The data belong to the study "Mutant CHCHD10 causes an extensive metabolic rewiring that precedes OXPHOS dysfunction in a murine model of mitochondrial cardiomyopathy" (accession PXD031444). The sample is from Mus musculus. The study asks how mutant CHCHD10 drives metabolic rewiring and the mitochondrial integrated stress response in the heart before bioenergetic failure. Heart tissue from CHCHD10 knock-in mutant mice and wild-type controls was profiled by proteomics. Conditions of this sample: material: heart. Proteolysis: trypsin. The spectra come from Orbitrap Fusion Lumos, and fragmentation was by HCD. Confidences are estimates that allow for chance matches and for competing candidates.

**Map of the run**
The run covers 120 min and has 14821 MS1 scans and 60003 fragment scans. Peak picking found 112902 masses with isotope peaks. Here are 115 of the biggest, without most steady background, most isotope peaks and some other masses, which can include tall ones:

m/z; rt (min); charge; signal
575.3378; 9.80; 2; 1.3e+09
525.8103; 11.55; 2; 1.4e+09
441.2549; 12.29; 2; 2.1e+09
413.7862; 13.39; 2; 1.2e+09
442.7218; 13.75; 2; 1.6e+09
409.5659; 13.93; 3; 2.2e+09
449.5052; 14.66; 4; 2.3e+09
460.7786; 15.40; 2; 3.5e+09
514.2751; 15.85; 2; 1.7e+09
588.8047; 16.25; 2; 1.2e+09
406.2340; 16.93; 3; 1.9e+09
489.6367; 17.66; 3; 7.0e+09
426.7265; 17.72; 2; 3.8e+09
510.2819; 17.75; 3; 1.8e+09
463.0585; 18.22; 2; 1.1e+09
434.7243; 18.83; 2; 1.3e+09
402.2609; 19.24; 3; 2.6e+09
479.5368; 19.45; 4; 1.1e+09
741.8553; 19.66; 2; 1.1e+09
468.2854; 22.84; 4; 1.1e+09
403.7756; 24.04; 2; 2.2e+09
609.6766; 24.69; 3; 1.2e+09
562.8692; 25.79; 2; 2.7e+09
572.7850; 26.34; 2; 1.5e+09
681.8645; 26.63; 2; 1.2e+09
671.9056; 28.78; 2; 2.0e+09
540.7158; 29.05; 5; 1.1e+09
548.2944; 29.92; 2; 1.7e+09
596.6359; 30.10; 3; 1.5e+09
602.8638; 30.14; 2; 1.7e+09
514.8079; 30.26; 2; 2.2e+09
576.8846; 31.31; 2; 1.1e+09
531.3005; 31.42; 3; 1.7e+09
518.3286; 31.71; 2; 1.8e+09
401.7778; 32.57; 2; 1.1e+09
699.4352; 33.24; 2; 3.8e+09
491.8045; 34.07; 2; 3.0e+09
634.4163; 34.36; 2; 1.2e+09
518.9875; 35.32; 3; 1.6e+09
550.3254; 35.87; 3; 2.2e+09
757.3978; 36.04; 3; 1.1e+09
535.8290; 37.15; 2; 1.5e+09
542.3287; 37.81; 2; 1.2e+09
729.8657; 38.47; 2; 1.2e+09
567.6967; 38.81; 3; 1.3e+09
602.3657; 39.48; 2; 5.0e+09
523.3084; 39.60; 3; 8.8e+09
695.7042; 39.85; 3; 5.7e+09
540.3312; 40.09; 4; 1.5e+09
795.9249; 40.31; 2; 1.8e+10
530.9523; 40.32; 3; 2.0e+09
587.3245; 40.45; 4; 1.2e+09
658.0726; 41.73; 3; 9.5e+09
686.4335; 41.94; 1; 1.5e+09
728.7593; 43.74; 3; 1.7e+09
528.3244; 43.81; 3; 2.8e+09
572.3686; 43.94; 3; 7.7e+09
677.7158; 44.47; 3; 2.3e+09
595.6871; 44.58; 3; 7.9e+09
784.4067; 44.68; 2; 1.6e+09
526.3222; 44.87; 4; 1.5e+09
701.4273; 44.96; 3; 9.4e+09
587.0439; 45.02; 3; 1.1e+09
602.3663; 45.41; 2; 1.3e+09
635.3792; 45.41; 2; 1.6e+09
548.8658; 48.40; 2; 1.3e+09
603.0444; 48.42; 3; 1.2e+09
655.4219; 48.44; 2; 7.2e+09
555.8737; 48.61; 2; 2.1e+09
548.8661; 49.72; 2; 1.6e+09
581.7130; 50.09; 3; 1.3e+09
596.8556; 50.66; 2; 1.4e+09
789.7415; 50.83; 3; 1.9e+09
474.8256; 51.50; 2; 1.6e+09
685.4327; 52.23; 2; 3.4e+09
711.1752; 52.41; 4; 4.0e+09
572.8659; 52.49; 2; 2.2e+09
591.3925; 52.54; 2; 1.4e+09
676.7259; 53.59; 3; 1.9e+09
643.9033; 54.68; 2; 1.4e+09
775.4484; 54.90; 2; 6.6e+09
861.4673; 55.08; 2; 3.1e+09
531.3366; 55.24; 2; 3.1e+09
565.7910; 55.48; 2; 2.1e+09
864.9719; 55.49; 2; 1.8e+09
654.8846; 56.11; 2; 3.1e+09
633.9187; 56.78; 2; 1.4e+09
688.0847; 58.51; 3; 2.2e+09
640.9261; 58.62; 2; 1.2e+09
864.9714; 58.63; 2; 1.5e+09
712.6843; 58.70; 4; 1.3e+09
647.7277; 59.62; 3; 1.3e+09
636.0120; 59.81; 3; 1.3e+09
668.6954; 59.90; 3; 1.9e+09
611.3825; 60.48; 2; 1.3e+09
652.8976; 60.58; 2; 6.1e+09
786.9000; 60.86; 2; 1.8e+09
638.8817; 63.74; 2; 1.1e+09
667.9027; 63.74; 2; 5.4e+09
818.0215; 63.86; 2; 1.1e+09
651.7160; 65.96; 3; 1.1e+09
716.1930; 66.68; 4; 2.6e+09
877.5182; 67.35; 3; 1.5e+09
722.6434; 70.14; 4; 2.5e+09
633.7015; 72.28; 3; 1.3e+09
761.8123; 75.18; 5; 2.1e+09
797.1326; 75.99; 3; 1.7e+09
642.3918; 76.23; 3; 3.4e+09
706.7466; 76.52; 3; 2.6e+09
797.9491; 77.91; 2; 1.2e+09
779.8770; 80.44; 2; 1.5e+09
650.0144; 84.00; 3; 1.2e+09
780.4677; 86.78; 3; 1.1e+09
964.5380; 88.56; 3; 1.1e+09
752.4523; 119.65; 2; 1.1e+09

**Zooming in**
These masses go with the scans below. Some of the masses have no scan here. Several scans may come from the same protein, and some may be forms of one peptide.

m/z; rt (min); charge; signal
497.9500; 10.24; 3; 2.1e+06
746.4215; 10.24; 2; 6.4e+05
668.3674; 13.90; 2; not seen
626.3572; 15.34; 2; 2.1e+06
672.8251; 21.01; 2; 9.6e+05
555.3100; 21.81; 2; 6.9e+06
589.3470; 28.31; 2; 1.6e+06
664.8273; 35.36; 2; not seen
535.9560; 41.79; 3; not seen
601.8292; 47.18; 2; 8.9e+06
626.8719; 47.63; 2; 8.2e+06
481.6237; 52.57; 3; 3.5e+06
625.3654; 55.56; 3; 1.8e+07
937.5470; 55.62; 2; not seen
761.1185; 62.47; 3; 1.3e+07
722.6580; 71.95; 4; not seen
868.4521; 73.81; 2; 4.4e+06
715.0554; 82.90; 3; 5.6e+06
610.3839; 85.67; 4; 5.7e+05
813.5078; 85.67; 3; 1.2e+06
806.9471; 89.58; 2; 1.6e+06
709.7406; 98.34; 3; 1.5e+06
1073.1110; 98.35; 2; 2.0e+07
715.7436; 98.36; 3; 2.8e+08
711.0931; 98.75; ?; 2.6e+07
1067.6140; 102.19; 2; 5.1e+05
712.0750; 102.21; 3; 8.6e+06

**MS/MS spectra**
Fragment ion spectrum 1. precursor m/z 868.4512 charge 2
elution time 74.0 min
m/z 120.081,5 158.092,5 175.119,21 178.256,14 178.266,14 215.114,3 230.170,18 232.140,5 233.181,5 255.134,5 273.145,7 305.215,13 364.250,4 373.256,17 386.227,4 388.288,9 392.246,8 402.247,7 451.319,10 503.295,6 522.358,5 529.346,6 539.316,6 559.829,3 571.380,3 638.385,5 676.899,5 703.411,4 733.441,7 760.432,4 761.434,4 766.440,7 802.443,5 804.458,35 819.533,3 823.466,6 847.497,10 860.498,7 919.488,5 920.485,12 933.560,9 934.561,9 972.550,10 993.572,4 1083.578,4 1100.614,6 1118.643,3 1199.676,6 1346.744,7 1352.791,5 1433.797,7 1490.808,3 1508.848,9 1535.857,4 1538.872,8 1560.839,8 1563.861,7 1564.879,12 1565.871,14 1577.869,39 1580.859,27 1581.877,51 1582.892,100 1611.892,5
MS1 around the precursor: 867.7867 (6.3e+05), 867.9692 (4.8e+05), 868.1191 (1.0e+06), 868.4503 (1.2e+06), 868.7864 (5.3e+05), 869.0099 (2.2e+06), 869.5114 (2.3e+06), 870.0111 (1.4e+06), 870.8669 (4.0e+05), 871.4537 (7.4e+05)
Call: unknown

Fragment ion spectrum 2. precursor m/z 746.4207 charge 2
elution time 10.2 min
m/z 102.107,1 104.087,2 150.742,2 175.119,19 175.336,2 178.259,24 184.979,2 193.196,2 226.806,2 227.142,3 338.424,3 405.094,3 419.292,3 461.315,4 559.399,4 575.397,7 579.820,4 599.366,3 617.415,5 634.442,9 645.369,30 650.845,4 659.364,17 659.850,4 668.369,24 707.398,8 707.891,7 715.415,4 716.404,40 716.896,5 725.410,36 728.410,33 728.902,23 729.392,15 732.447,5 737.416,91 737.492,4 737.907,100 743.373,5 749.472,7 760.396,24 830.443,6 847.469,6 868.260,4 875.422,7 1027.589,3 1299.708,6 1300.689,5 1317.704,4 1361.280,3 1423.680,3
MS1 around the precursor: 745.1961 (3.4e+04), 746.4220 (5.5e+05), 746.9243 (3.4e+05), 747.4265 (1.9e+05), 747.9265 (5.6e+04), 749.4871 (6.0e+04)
Call: (+304.21)-RRDDGLSAAAR
P(correct): 99%
Fragment assignments: y(1) 175.119, y(7) 645.369, y(8) 760.396, y(9) 875.422, b(1) 461.315, b(2) 617.415, b(3) 732.447, b(4) 847.469, b(10)^2 659.364, y(8)-NH3 743.373, b(3)-NH3 715.415, b(4)-NH3 830.443, b(8)-NH3^2 579.820, b(10)-H2O 1299.708, b(10)-NH3 1300.689, b(10)-NH3^2 650.845, precursor-H2O^2 737.416, precursor-NH3^2 737.907

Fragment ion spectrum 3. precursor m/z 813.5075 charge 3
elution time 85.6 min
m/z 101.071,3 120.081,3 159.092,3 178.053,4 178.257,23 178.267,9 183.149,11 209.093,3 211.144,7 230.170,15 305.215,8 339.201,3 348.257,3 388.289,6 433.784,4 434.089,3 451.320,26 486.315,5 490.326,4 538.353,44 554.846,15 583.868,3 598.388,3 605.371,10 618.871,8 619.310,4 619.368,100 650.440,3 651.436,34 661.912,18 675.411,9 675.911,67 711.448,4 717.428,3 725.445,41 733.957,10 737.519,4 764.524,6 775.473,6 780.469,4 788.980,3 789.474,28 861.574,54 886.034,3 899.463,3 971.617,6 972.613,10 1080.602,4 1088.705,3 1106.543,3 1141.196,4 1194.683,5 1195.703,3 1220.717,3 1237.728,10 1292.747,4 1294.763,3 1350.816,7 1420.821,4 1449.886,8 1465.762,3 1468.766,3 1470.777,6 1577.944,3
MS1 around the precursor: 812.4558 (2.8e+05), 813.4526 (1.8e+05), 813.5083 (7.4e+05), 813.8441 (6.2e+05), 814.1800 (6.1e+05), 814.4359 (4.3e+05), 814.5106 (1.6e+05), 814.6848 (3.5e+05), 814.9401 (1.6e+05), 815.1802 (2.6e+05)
Call: (+304.21)-K(+304.21)ELEEIVQPIISK(+304.21)
P(correct): 99%
Fragment assignments: y(1) 451.320, y(2) 538.353, y(3) 651.436, y(4) 764.524, y(5) 861.574, y(7) 1088.705, b(1) 737.519, b(2)^2 433.784, b(3)^2 490.326, b(4)^2 554.846, b(5) 1237.728, b(5)^2 619.368, b(6) 1350.816, b(6)^2 675.911, b(7) 1449.886, b(7)^2 725.445, b(8) 1577.944, b(8)^2 789.474, y(6)-H2O 971.617, y(6)-NH3 972.613, y(6)-H2O^2 486.315, b(8)-H2O^2 780.469, b(10)-NH3^2 886.034, int. PI-CO 183.149, int. PI 211.144, int. QPI 339.201, Q immonium 101.071, cleaved tag 305.215

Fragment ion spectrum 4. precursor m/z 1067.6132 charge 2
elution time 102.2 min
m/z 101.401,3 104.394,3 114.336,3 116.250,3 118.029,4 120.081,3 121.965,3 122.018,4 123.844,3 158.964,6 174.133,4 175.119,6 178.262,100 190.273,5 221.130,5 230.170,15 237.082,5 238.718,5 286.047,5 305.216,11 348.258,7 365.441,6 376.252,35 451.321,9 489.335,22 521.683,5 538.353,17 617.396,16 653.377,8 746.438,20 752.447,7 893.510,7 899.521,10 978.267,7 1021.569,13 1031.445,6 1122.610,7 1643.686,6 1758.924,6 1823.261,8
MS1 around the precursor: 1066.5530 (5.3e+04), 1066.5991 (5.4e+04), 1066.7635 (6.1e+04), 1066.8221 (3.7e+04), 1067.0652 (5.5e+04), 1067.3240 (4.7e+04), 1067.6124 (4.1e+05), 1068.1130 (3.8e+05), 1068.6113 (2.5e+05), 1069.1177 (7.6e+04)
Call: (+304.21)-AIQEFQTLFVDSK(+304.21)
P(correct): 90%
Fragment assignments: y(1) 451.321, y(2) 538.353, y(3) 653.377, y(4) 752.447, y(5) 899.521, b(1) 376.252, b(2) 489.335, b(3) 617.396, b(4) 746.438, b(5) 893.510, b(6) 1021.569, b(7) 1122.610, a(1) 348.258, F immonium 120.081, cleaved tag 305.216

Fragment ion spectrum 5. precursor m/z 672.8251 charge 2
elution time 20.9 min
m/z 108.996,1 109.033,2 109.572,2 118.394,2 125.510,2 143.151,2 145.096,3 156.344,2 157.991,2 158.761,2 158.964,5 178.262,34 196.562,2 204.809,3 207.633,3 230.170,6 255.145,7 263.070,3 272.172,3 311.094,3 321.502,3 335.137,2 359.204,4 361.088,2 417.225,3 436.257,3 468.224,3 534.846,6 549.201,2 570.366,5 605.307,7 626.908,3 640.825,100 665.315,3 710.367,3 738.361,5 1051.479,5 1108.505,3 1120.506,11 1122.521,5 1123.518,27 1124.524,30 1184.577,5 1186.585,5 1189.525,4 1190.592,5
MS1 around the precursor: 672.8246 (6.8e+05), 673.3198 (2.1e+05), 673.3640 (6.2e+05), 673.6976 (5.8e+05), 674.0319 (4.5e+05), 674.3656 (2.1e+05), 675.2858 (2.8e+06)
Call: (+304.21)-MMGNM(+15.99)TSPR
P(correct): 85%
Close rivals: something else 15%
Fragment assignments: y(2) 272.172, y(3) 359.204, b(1) 436.257, b(4) 738.361, y(2)-NH3 255.145, a(4) 710.367, precursor-CH4SO^2 640.825

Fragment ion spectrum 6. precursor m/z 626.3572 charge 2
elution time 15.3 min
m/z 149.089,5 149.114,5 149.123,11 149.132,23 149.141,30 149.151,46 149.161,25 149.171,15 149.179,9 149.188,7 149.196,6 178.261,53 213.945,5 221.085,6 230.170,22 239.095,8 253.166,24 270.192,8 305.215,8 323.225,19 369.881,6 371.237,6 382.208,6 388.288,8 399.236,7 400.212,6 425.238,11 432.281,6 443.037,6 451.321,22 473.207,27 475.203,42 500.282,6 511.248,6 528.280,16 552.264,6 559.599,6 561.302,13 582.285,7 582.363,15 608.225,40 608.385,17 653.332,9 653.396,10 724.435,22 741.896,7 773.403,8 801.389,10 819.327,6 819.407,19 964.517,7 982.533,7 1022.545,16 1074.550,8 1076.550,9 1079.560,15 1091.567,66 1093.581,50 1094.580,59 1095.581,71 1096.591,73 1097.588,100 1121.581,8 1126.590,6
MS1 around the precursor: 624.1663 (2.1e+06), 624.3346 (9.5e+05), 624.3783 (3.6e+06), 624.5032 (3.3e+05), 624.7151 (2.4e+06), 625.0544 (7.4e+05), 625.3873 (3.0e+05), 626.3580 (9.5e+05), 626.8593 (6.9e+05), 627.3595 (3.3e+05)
Call: (+42.01)-WVSLAAMK(+304.21)
P(correct): 90%
Fragment assignments: y(1) 451.321, y(2) 582.363, y(3) 653.396, y(4) 724.435, b(4) 528.280, b(7) 801.389, a(7) 773.403, cleaved tag 305.215

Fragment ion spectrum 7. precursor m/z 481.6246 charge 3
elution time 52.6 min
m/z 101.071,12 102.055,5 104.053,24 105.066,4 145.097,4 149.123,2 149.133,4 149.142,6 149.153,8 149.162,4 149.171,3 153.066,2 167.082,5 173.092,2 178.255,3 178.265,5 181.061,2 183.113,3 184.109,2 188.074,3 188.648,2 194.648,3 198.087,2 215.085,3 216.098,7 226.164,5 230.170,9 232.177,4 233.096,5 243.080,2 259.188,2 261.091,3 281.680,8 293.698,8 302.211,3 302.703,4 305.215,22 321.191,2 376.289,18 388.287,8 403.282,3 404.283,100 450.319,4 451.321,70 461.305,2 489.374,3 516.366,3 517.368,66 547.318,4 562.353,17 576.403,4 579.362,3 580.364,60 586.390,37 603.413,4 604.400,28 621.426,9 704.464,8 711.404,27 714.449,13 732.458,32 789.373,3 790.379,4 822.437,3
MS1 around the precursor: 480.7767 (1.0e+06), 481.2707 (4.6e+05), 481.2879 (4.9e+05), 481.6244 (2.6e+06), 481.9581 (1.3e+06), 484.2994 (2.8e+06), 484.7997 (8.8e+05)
Call: (+304.21)-VLSQMEK(+304.21)
P(correct): 99%
Fragment assignments: y(1) 451.321, y(1)^2 226.164, y(2) 580.364, y(3) 711.404, b(1) 404.283, b(2) 517.368, b(3) 604.400, b(4) 732.458, y(2)-H2O 562.353, y(2)-H2O^2 281.680, y(4)-NH3 822.437, b(3)-H2O 586.390, b(4)-H2O 714.449, a(1) 376.289, a(2) 489.374, a(3) 576.403, a(4) 704.464, int. SQ-H2O 198.087, int. SQ 216.098, int. ME-CO 233.096, int. ME-H2O 243.080, int. ME 261.091, Q immonium 101.071, E immonium 102.055, M immonium 104.053, cleaved tag 305.215

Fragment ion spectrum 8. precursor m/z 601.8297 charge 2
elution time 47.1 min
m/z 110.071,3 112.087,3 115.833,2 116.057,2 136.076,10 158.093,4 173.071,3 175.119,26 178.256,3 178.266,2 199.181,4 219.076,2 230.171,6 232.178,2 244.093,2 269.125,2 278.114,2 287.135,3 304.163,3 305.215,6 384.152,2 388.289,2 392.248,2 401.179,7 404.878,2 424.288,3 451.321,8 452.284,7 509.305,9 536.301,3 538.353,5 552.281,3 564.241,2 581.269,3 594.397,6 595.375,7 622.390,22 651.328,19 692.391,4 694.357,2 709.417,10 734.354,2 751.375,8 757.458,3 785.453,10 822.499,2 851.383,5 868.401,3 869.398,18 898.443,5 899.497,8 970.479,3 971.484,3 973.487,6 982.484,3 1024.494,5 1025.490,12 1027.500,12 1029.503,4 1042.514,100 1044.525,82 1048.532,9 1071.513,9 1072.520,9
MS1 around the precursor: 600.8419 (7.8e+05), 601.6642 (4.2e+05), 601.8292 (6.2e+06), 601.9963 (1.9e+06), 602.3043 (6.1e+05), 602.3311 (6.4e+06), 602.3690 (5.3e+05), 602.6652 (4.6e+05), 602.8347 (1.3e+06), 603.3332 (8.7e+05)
Call: (+304.21)-FGLYNER
P(correct): 99%
Fragment assignments: y(1) 175.119, y(2) 304.163, y(4) 581.269, y(5) 694.357, y(6) 751.375, b(1) 452.284, b(2) 509.305, b(3) 622.390, b(4) 785.453, b(5) 899.497, y(1)-NH3 158.093, y(2)-NH3 287.135, y(3)-NH3 401.179, y(4)-NH3 564.241, y(6)-NH3 734.354, a(1) 424.288, a(3) 594.397, a(4) 757.458, R-NH3 immonium 112.087, Y immonium 136.076, cleaved tag 305.215

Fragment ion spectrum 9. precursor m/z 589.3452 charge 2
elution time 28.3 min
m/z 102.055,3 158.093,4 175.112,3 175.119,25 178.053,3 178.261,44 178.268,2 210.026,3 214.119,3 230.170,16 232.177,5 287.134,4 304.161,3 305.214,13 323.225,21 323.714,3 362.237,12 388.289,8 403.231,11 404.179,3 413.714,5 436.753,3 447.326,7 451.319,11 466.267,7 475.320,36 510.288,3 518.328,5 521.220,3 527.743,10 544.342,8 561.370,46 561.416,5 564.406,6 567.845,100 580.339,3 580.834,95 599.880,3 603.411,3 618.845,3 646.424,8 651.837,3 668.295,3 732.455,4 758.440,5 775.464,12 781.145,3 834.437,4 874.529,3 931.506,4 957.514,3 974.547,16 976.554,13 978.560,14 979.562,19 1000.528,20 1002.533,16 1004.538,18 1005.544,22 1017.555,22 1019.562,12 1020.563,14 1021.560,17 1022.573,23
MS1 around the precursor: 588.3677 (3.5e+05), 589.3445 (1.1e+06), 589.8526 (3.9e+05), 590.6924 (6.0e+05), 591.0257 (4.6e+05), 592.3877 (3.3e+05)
Call: none found

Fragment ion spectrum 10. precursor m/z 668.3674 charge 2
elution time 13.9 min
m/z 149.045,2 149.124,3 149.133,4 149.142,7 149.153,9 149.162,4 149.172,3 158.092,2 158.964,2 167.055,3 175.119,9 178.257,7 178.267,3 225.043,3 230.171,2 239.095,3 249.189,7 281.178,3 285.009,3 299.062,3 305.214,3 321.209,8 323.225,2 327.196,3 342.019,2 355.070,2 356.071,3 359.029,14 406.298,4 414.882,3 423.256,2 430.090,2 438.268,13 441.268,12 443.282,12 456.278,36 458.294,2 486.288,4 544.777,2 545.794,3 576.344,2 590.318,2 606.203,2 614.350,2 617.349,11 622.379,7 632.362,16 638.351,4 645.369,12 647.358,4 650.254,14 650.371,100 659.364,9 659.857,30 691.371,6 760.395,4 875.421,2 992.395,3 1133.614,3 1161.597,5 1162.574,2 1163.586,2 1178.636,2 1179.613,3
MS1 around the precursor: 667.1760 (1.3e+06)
Compared with scan 2, this peptide measures about 156.11 Da lighter. The peaks in common include that scan's y(1), y(7), y(8) and y(9). Moved by the same mass: scan 2's b(3) to 576.344 (b(2) here), b(4) to 691.371 (b(3) here).
Call: (+304.21)-RDDGLSAAAR
P(correct): 98%
Fragment assignments: y(1) 175.119, y(7) 645.369, y(8) 760.395, y(9) 875.421, b(2) 576.344, b(3) 691.371, b(8)^2 545.794, y(1)-NH3 158.092, precursor-H2O^2 659.364, precursor-NH3^2 659.857, cleaved tag 305.214

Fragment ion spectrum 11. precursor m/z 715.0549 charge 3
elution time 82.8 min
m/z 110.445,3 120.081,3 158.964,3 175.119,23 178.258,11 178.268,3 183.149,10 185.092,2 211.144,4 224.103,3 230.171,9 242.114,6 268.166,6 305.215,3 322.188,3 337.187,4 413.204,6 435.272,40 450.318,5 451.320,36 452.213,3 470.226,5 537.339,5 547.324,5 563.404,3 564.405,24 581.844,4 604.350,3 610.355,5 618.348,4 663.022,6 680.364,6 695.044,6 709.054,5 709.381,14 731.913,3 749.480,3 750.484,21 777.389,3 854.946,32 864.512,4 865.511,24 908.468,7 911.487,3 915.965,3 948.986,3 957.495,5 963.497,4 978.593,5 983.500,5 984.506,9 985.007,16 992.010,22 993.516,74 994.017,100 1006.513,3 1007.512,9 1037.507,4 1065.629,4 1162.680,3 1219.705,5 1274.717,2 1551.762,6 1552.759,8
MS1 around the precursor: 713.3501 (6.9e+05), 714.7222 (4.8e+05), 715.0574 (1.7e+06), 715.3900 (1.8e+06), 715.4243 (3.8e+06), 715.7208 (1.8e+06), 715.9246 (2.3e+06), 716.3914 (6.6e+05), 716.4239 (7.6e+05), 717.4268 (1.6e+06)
Call: (+304.21)-AK(+304.21)FEELNMDLFR, carrying a sodium ion in place of a proton (+21.982 Da) at an undetermined site
P(correct): 90%
Fragment assignments: y(1) 175.119, y(2) 322.188, y(3) 435.272, y(7) 908.468, y(8) 1037.507, b(5)^2 618.348, b(7)^2 731.913, b(9)^2 854.946, b(10)^2 911.487, precursor-H2O^3 709.054, precursor-NH3^3 709.381, F immonium 120.081, cleaved tag 305.215

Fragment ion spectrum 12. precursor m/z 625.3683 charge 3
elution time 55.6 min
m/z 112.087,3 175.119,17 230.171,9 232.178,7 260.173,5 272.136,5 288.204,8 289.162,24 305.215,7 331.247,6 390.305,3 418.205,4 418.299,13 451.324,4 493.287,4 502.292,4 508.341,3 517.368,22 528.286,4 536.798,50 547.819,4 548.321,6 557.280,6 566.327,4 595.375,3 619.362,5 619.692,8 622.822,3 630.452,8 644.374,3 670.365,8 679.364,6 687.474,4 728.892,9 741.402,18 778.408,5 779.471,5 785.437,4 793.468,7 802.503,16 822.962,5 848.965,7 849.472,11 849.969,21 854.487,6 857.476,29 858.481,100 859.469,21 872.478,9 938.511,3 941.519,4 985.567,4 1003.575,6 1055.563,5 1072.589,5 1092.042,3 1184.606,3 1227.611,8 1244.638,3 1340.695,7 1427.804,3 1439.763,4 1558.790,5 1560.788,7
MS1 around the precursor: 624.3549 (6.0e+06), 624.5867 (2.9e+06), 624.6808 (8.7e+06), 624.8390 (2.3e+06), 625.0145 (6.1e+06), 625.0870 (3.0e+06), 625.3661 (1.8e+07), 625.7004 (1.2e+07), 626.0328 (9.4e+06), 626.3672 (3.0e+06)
Call: (+304.21)-LVLGDNSLAIRENR
P(correct): 99%
Fragment assignments: y(1) 175.119, y(2) 289.162, y(3) 418.205, y(9) 1072.589, y(9)^2 536.798, y(11) 1244.638, y(11)^2 622.822, y(12)^2 679.364, y(13)^2 728.892, b(1) 418.299, b(2) 517.368, b(3) 630.452, b(4) 687.474, b(5) 802.503, b(7) 1003.575, b(12)^2 793.468, y(2)-NH3 272.136, y(4)-NH3 557.280, y(5)-NH3 670.365, y(6)-NH3 741.402, y(7)-NH3 854.487, y(8)-NH3 941.519, y(9)-NH3 1055.563, y(9)-NH3^2 528.286, y(11)-NH3 1227.611, y(12)-NH3 1340.695, y(13)-NH3 1439.763, b(7)-H2O 985.567, a(1) 390.305, precursor-H2O^3 619.362, precursor-NH3^3 619.692, R-NH3 immonium 112.087, cleaved tag 305.215

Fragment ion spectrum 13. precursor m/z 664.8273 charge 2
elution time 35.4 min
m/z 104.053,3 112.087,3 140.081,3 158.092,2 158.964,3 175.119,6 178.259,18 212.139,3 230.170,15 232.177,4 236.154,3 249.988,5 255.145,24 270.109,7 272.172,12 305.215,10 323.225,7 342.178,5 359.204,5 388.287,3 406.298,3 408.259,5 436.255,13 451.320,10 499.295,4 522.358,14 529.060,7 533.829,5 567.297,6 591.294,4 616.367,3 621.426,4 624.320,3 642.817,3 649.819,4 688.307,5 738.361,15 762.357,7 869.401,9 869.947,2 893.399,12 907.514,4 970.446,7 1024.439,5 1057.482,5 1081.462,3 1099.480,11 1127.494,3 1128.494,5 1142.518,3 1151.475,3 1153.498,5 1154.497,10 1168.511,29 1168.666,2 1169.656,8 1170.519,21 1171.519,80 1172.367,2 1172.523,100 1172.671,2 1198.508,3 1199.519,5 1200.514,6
Compared with scan 5, this peptide measures about 16.00 Da lighter. Shared peaks include that scan's b(1), b(4), y(2) and y(3).
Call: (+304.21)-MMGNMTSPR
P(correct): 99%
Fragment assignments: y(1) 175.119, y(2) 272.172, y(3) 359.204, y(5) 591.294, y(7) 762.357, y(8) 893.399, b(1) 436.255, b(2) 567.297, b(3) 624.320, b(4) 738.361, b(5) 869.401, b(6) 970.446, b(7) 1057.482, y(1)-NH3 158.092, y(2)-NH3 255.145, y(3)-NH3 342.178, y(6)-NH3 688.307, a(1) 408.259, M immonium 104.053, R-NH3 immonium 112.087, cleaved tag 305.215

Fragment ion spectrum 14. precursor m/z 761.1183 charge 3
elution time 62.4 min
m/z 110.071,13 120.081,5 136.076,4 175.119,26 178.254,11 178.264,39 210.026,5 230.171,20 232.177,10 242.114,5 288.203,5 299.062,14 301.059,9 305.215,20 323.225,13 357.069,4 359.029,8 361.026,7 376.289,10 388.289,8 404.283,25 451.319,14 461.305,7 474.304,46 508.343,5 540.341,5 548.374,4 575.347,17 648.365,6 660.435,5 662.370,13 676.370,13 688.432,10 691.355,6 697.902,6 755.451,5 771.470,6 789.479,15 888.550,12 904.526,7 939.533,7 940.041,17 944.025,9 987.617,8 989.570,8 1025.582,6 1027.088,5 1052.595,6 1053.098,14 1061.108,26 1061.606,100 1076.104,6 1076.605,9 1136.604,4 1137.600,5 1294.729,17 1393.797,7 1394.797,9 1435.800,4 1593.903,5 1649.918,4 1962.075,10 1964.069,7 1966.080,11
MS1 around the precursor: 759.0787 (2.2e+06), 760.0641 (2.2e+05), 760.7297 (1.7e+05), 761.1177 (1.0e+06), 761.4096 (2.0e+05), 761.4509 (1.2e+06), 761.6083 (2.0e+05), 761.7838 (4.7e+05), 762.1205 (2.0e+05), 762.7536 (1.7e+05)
Call: (+304.21)-VGNLTVVGK(+304.21)ESDSVLR
P(correct): 99%
Fragment assignments: y(1) 175.119, y(2) 288.203, y(4) 474.304, y(9) 1294.729, y(10) 1393.797, y(12) 1593.903, y(15)^2 939.533, b(1) 404.283, b(2) 461.305, b(3) 575.347, b(4) 688.432, b(5) 789.479, b(6) 888.550, b(7) 987.617, b(12)^2 904.526, b(5)-H2O 771.470, a(1) 376.289, a(4) 660.435, cleaved tag 305.215, y(10)+i 1394.797

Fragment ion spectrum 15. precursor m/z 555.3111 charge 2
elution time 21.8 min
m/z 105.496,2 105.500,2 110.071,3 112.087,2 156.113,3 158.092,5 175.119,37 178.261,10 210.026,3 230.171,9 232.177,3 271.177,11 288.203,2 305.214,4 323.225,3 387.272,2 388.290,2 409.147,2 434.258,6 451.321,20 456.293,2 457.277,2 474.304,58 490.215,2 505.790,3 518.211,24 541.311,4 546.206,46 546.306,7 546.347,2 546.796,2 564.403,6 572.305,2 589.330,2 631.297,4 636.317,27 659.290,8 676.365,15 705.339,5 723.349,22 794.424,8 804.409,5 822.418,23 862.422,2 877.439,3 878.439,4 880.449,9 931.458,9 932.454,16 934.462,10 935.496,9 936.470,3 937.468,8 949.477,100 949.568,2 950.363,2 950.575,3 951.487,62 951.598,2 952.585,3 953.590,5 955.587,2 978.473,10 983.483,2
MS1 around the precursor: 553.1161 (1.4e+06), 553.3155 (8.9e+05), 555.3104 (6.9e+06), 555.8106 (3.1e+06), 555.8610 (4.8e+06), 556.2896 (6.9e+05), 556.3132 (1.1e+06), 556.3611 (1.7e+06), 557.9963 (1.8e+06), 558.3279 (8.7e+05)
Compared with scan 14, this peptide measures about 1171.73 Da lighter. Recurring here: scan 14's y(1), y(2) and y(4).
Call: (+304.21)-ESDSVLR
P(correct): 99%
Fragment assignments: y(1) 175.119, y(2) 288.203, y(3) 387.272, y(4) 474.304, y(5) 589.330, y(6) 676.365, b(1) 434.258, b(3) 636.317, b(4) 723.349, b(5) 822.418, b(6) 935.496, y(1)-NH3 158.092, y(2)-NH3 271.177, y(4)-H2O 456.293, y(4)-NH3 457.277, y(5)-NH3 572.305, b(4)-H2O 705.339, b(5)-H2O 804.409, a(5) 794.424, precursor-H2O^2 546.306, precursor-NH3^2 546.796, R-NH3 immonium 112.087, cleaved tag 305.214

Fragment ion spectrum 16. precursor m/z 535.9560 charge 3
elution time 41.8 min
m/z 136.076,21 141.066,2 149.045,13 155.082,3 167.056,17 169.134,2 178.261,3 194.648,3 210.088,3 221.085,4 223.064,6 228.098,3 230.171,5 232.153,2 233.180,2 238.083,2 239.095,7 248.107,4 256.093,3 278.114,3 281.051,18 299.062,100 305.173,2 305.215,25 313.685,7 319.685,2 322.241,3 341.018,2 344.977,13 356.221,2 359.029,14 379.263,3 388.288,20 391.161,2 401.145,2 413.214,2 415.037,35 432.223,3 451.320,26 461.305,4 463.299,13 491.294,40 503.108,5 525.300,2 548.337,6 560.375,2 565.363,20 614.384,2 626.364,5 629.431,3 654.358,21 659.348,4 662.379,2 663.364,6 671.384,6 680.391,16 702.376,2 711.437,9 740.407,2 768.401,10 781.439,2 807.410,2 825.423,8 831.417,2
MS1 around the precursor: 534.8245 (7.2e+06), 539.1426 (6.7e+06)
Call: (+304.21)-WYNGTDNK(+304.21)
P(correct): 99%
Fragment assignments: y(1) 451.320, y(2) 565.363, y(3) 680.391, y(4) 781.439, b(1) 491.294, b(2) 654.358, b(3) 768.401, b(4) 825.423, y(2)-NH3 548.337, y(3)-H2O 662.379, y(3)-NH3 663.364, b(4)-H2O 807.410, a(1) 463.299, a(2) 626.364, a(3) 740.407, Y immonium 136.076, cleaved tag 305.215

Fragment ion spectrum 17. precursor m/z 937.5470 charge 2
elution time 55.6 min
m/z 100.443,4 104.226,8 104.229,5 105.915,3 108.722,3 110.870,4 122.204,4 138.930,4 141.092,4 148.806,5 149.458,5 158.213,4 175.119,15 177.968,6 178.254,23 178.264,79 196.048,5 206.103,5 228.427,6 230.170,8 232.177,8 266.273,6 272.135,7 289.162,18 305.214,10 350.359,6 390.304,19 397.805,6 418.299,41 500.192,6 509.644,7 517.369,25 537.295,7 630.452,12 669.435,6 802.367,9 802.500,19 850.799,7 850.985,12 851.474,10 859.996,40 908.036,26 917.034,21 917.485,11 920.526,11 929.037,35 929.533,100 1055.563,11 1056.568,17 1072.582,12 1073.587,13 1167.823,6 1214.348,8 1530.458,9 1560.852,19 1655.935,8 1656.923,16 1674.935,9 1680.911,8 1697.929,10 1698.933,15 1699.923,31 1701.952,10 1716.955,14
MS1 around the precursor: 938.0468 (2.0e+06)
Same neutral mass as scan 12, at another charge and at about the same time. Shared peaks include that scan's b(1), b(2), b(3), b(5), y(1), y(2) and y(9).
Call: (+304.21)-LVLGDNSLAIRENR
P(correct): 90%
Fragment assignments: y(1) 175.119, y(2) 289.162, y(9) 1072.582, b(1) 418.299, b(2) 517.369, b(3) 630.452, b(5) 802.500, y(2)-NH3 272.135, y(9)-NH3 1055.563, a(1) 390.304, precursor-NH3^2 929.037, cleaved tag 305.214, y(9)+i 1073.587

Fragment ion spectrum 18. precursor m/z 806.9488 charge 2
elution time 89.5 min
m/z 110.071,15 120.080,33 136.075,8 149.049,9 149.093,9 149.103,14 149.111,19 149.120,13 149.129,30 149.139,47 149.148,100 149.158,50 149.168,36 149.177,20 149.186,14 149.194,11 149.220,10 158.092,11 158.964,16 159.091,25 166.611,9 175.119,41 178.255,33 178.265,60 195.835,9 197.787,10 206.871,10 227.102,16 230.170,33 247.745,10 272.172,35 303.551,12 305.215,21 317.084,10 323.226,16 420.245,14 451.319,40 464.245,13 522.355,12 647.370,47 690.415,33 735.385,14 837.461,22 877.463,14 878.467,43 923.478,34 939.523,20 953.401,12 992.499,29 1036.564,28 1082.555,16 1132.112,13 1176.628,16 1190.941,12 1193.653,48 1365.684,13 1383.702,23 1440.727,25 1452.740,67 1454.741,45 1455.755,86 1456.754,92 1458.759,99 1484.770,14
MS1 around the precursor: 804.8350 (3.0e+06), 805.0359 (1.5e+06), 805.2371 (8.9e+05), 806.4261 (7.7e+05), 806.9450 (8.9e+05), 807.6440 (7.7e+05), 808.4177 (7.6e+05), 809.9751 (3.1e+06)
Call: (+304.21)-DNLFEIITTSR
P(correct): 99%
Fragment assignments: y(1) 175.119, y(4) 464.245, y(6) 690.415, y(10) 1193.653, b(1) 420.245, b(3) 647.370, b(5) 923.478, b(6) 1036.564, y(1)-NH3 158.092, y(10)-NH3 1176.628, F immonium 120.080, cleaved tag 305.215

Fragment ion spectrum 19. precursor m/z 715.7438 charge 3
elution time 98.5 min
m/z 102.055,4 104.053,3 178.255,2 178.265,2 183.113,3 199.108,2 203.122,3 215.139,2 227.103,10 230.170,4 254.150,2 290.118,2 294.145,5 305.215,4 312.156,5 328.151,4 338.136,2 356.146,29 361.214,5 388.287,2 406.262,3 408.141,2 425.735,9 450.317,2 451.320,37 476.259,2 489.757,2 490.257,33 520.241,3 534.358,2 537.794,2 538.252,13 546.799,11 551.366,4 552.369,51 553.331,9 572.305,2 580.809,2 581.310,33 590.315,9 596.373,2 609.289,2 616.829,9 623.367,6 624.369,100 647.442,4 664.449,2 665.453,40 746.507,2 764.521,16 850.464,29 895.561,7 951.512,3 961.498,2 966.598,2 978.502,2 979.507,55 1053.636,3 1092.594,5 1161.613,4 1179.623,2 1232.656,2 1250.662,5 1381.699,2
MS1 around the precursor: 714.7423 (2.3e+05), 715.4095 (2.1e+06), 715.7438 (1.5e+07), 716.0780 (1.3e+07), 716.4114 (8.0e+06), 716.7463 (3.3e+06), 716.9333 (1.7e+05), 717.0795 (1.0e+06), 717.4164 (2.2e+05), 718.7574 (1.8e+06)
Call: (+304.21)-TFAPEEISAMVLTK(+304.21)
P(correct): 99%
Fragment assignments: y(1) 451.320, y(2) 552.369, y(3) 665.453, y(4) 764.521, y(5) 895.561, y(6) 966.598, y(7) 1053.636, b(1) 406.262, b(2) 553.331, b(3) 624.369, b(5) 850.464, b(6) 979.507, b(7) 1092.594, b(8) 1179.623, b(9) 1250.662, b(10) 1381.699, y(2)-H2O 534.358, y(3)-H2O 647.442, y(4)-H2O 746.507, b(6)-H2O 961.498, b(8)-H2O 1161.613, b(9)-H2O 1232.656, a(3) 596.373, a(6) 951.512, int. PE-CO 199.108, int. LT 215.139, int. PE 227.103, int. SAM 290.118, int. PEE-H2O 338.136, int. PEE 356.146, E immonium 102.055, M immonium 104.053, cleaved tag 305.215

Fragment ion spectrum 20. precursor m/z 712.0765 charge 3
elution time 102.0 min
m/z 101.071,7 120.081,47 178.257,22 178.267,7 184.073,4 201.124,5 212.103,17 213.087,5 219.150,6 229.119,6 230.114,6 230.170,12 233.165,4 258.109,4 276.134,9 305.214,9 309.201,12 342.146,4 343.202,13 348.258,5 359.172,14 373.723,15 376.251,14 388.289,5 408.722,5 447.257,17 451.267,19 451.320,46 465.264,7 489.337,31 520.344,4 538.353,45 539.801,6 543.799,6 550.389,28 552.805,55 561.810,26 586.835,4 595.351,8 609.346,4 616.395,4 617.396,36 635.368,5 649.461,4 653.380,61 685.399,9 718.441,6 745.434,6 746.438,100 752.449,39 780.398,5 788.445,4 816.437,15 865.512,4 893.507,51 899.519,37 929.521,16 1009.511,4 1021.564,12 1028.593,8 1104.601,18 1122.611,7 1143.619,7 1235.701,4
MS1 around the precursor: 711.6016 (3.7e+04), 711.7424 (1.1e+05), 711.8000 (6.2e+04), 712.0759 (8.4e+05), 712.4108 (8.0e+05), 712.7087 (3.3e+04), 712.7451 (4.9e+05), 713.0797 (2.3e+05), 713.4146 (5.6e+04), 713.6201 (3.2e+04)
The same neutral mass as scan 4, in a different charge state and at about the same time. The peaks in common include scan 4's b(5), b(6), b(7), y(1), y(2), y(3), y(4) and y(5).
Call: (+304.21)-AIQEFQTLFVDSK(+304.21)
P(correct): 99%
Fragment assignments: y(1) 451.320, y(2) 538.353, y(3) 653.380, y(4) 752.449, y(5) 899.519, b(1) 376.251, b(2) 489.337, b(3) 617.396, b(4) 746.438, b(5) 893.507, b(6) 1021.564, b(7) 1122.611, b(8) 1235.701, y(2)-H2O 520.344, y(3)-H2O 635.368, b(7)-H2O 1104.601, a(1) 348.258, a(4) 718.441, a(5) 865.512, int. QT-H2O 212.103, int. QT 230.114, int. QE 258.109, int. FQ 276.134, Q immonium 101.071, F immonium 120.081, cleaved tag 305.214

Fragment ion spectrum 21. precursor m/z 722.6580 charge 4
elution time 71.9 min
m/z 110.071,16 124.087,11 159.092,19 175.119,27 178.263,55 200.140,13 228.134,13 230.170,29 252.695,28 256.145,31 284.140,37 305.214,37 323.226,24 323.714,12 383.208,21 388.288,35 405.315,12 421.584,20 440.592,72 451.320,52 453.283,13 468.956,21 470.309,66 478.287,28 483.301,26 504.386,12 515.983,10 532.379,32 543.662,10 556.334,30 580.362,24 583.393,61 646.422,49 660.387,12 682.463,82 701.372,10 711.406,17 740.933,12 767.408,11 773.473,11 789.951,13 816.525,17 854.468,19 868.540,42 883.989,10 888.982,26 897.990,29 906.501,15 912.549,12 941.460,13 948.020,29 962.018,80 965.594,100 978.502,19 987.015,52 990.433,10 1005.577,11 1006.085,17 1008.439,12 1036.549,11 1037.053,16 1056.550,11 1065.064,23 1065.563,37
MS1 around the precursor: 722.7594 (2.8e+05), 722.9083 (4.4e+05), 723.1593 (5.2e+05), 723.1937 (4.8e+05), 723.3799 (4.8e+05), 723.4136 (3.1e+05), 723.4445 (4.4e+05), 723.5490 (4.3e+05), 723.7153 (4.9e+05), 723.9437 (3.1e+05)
Call: K(+304.21)VNLGVGAYRTDESQPWVLPVVR
P(correct): 99%
Fragment assignments: y(1) 175.119, y(4) 470.309, y(5) 583.393, y(6) 682.463, y(7) 868.540, y(8) 965.594, y(8)^2 483.301, y(17)^2 987.015, y(18)^2 1036.549, y(19)^2 1065.064, b(2) 532.379, b(3) 646.422, b(3)^2 323.714, b(5) 816.525, b(12)^2 789.951, b(13)^2 854.468, b(14)^2 897.990, b(15)^2 962.018, y(4)-NH3 453.283, y(17)-NH3^2 978.502, y(19)-NH3^2 1056.550, b(14)-H2O^2 888.982, a(1) 405.315, a(2) 504.386, int. NL-CO 200.140, int. NL 228.134, int. PW-CO 256.145, int. PW 284.140, int. PWV 383.208, W immonium 159.092, cleaved tag 305.214, y(18)^2+i 1037.053, y(19)^2+i 1065.563

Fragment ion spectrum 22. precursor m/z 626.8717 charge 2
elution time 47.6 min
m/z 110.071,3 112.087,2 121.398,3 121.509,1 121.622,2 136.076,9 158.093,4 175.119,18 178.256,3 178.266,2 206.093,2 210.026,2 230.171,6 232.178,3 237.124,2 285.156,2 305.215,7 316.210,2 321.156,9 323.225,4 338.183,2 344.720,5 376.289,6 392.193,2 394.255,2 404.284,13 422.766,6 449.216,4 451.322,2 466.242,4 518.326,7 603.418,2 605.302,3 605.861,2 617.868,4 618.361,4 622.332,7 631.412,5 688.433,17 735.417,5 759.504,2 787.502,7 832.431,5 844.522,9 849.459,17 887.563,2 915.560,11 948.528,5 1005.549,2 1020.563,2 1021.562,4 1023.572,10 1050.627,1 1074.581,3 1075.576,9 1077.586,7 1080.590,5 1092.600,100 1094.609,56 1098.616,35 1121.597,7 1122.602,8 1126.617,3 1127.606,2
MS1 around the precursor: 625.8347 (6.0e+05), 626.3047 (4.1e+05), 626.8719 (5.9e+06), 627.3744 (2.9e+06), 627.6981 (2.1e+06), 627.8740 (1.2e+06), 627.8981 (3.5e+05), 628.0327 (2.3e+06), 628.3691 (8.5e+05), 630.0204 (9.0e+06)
Call: (+304.21)-VNLGVGAYR
P(correct): 99%
Fragment assignments: y(1) 175.119, y(2) 338.183, y(4) 466.242, y(6) 622.332, y(7) 735.417, y(8) 849.459, b(1) 404.284, b(2) 518.326, b(3) 631.412, b(4) 688.433, b(5) 787.502, b(6) 844.522, b(7) 915.560, y(1)-NH3 158.093, y(2)-NH3 321.156, y(3)-NH3 392.193, y(4)-NH3 449.216, y(6)-NH3 605.302, y(8)-NH3 832.431, a(1) 376.289, a(3) 603.418, a(5) 759.504, a(7) 887.563, precursor-H2O^2 617.868, precursor-NH3^2 618.361, int. NLG 285.156, R-NH3 immonium 112.087, Y immonium 136.076, cleaved tag 305.215

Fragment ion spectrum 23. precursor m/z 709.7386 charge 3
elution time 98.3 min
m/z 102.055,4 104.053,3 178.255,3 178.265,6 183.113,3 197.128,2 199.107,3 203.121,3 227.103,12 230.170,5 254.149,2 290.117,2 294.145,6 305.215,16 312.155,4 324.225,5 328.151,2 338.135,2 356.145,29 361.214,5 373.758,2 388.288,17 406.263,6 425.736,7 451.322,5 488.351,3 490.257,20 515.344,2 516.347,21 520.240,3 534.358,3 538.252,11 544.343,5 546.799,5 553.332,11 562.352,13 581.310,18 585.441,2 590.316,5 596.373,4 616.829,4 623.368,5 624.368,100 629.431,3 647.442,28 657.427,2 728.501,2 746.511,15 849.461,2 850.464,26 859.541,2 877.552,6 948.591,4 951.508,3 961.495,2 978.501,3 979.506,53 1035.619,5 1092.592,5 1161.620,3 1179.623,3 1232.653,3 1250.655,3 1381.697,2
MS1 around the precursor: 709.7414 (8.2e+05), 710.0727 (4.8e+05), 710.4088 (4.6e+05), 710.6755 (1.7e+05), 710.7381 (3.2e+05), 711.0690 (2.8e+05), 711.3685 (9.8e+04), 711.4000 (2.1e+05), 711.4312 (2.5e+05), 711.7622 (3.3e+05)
Compared with scan 19, the neutral mass is about 18.02 Da lighter. Shared peaks include that scan's b(3), b(5), b(6), b(7), b(8), b(9), b(10) and y(1). Shifted by that mass: that scan's y(2) to 534.358, y(3) to 647.442, y(4) to 746.511, y(5) to 877.552, y(6) to 948.591.
Call: (+304.21)-TFAPEEISAMVLT(-18.01)K(+304.21)
P(correct): 90%
Fragment assignments: y(1) 451.322, y(2) 534.358, y(3) 647.442, y(3)^2 324.225, y(4) 746.511, y(4)^2 373.758, y(5) 877.552, y(6) 948.591, y(7) 1035.619, b(1) 406.263, b(2) 553.332, b(3) 624.368, b(5) 850.464, b(6) 979.506, b(7) 1092.592, b(8) 1179.623, b(9) 1250.655, b(10) 1381.697, y(2)-H2O 516.347, y(3)-H2O 629.431, y(4)-H2O 728.501, y(5)-H2O 859.541, b(6)-H2O 961.495, b(8)-H2O 1161.620, b(9)-H2O 1232.653, a(3) 596.373, a(6) 951.508, int. LT(-18.01) 197.128, int. PE-CO 199.107, int. PE 227.103, int. SAM 290.117, int. PEE-H2O 338.135, int. PEE 356.145, E immonium 102.055, M immonium 104.053, cleaved tag 305.215

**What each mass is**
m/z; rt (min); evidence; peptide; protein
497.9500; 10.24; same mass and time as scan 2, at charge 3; (+304.21)-RRDDGLSAAAR; Serf2
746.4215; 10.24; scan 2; (+304.21)-RRDDGLSAAAR; Serf2
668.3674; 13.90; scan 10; (+304.21)-RDDGLSAAAR; Serf2
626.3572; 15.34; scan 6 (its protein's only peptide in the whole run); (+42.01)-WVSLAAMK(+304.21); Otulin (rests on one peptide)
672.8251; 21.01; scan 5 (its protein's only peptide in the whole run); (+304.21)-MMGNM(+15.99)TSPR; Ivns1abp (rests on one peptide)
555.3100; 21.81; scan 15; (+304.21)-ESDSVLR; Got1
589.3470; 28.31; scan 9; no label; -
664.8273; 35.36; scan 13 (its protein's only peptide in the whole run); (+304.21)-MMGNMTSPR; Ivns1abp (rests on one peptide)
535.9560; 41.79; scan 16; (+304.21)-WYNGTDNK(+304.21); Got1
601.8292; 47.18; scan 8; (+304.21)-FGLYNER; Got1
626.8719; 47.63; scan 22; (+304.21)-VNLGVGAYR; Got1
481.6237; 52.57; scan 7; (+304.21)-VLSQMEK(+304.21); Got1
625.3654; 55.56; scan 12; (+304.21)-LVLGDNSLAIRENR; Got1
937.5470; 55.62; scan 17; (+304.21)-LVLGDNSLAIRENR; Got1
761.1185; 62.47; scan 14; (+304.21)-VGNLTVVGK(+304.21)ESDSVLR; Got1
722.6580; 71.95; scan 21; K(+304.21)VNLGVGAYRTDESQPWVLPVVR; Got1
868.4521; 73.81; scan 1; no label; -
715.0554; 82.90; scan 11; (+304.21)-AK(+304.21)FEELNMDLFR with a sodium ion in place of a proton (+21.982 Da) (unlocalised); Hspa5
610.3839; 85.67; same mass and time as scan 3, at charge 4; (+304.21)-K(+304.21)ELEEIVQPIISK(+304.21); Hspa5
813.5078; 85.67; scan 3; (+304.21)-K(+304.21)ELEEIVQPIISK(+304.21); Hspa5
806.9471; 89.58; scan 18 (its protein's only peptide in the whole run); (+304.21)-DNLFEIITTSR; Plekha2 (rests on one peptide)
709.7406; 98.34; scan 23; (+304.21)-TFAPEEISAMVLT(-18.01)K(+304.21); Hspa5
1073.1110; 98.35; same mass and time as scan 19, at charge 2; (+304.21)-TFAPEEISAMVLTK(+304.21); Hspa5
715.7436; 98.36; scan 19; (+304.21)-TFAPEEISAMVLTK(+304.21); Hspa5
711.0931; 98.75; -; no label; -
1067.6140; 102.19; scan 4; (+304.21)-AIQEFQTLFVDSK(+304.21); Them4
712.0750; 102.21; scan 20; (+304.21)-AIQEFQTLFVDSK(+304.21); Them4

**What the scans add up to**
- Scans 2 and 10: 2 peptides of Small EDRK-rich factor 2 (Serf2, P84102). These scans cover residues 26-36 of its 59 residues.
- Scans 3, 11, 19 and 23: 3 peptides of Endoplasmic reticulum chaperone BiP (Hspa5, P20029). These scans cover residues 140-153, 326-337 and 622-634 of its 655 residues.
- Scans 7, 8, 12, 14, 15, 16, 17, 21 and 22: 8 peptides of Aspartate aminotransferase, cytoplasmic (Got1, P05201). These scans cover residues 33-55, 87-100, 123-130 and 261-290 of its 413 residues.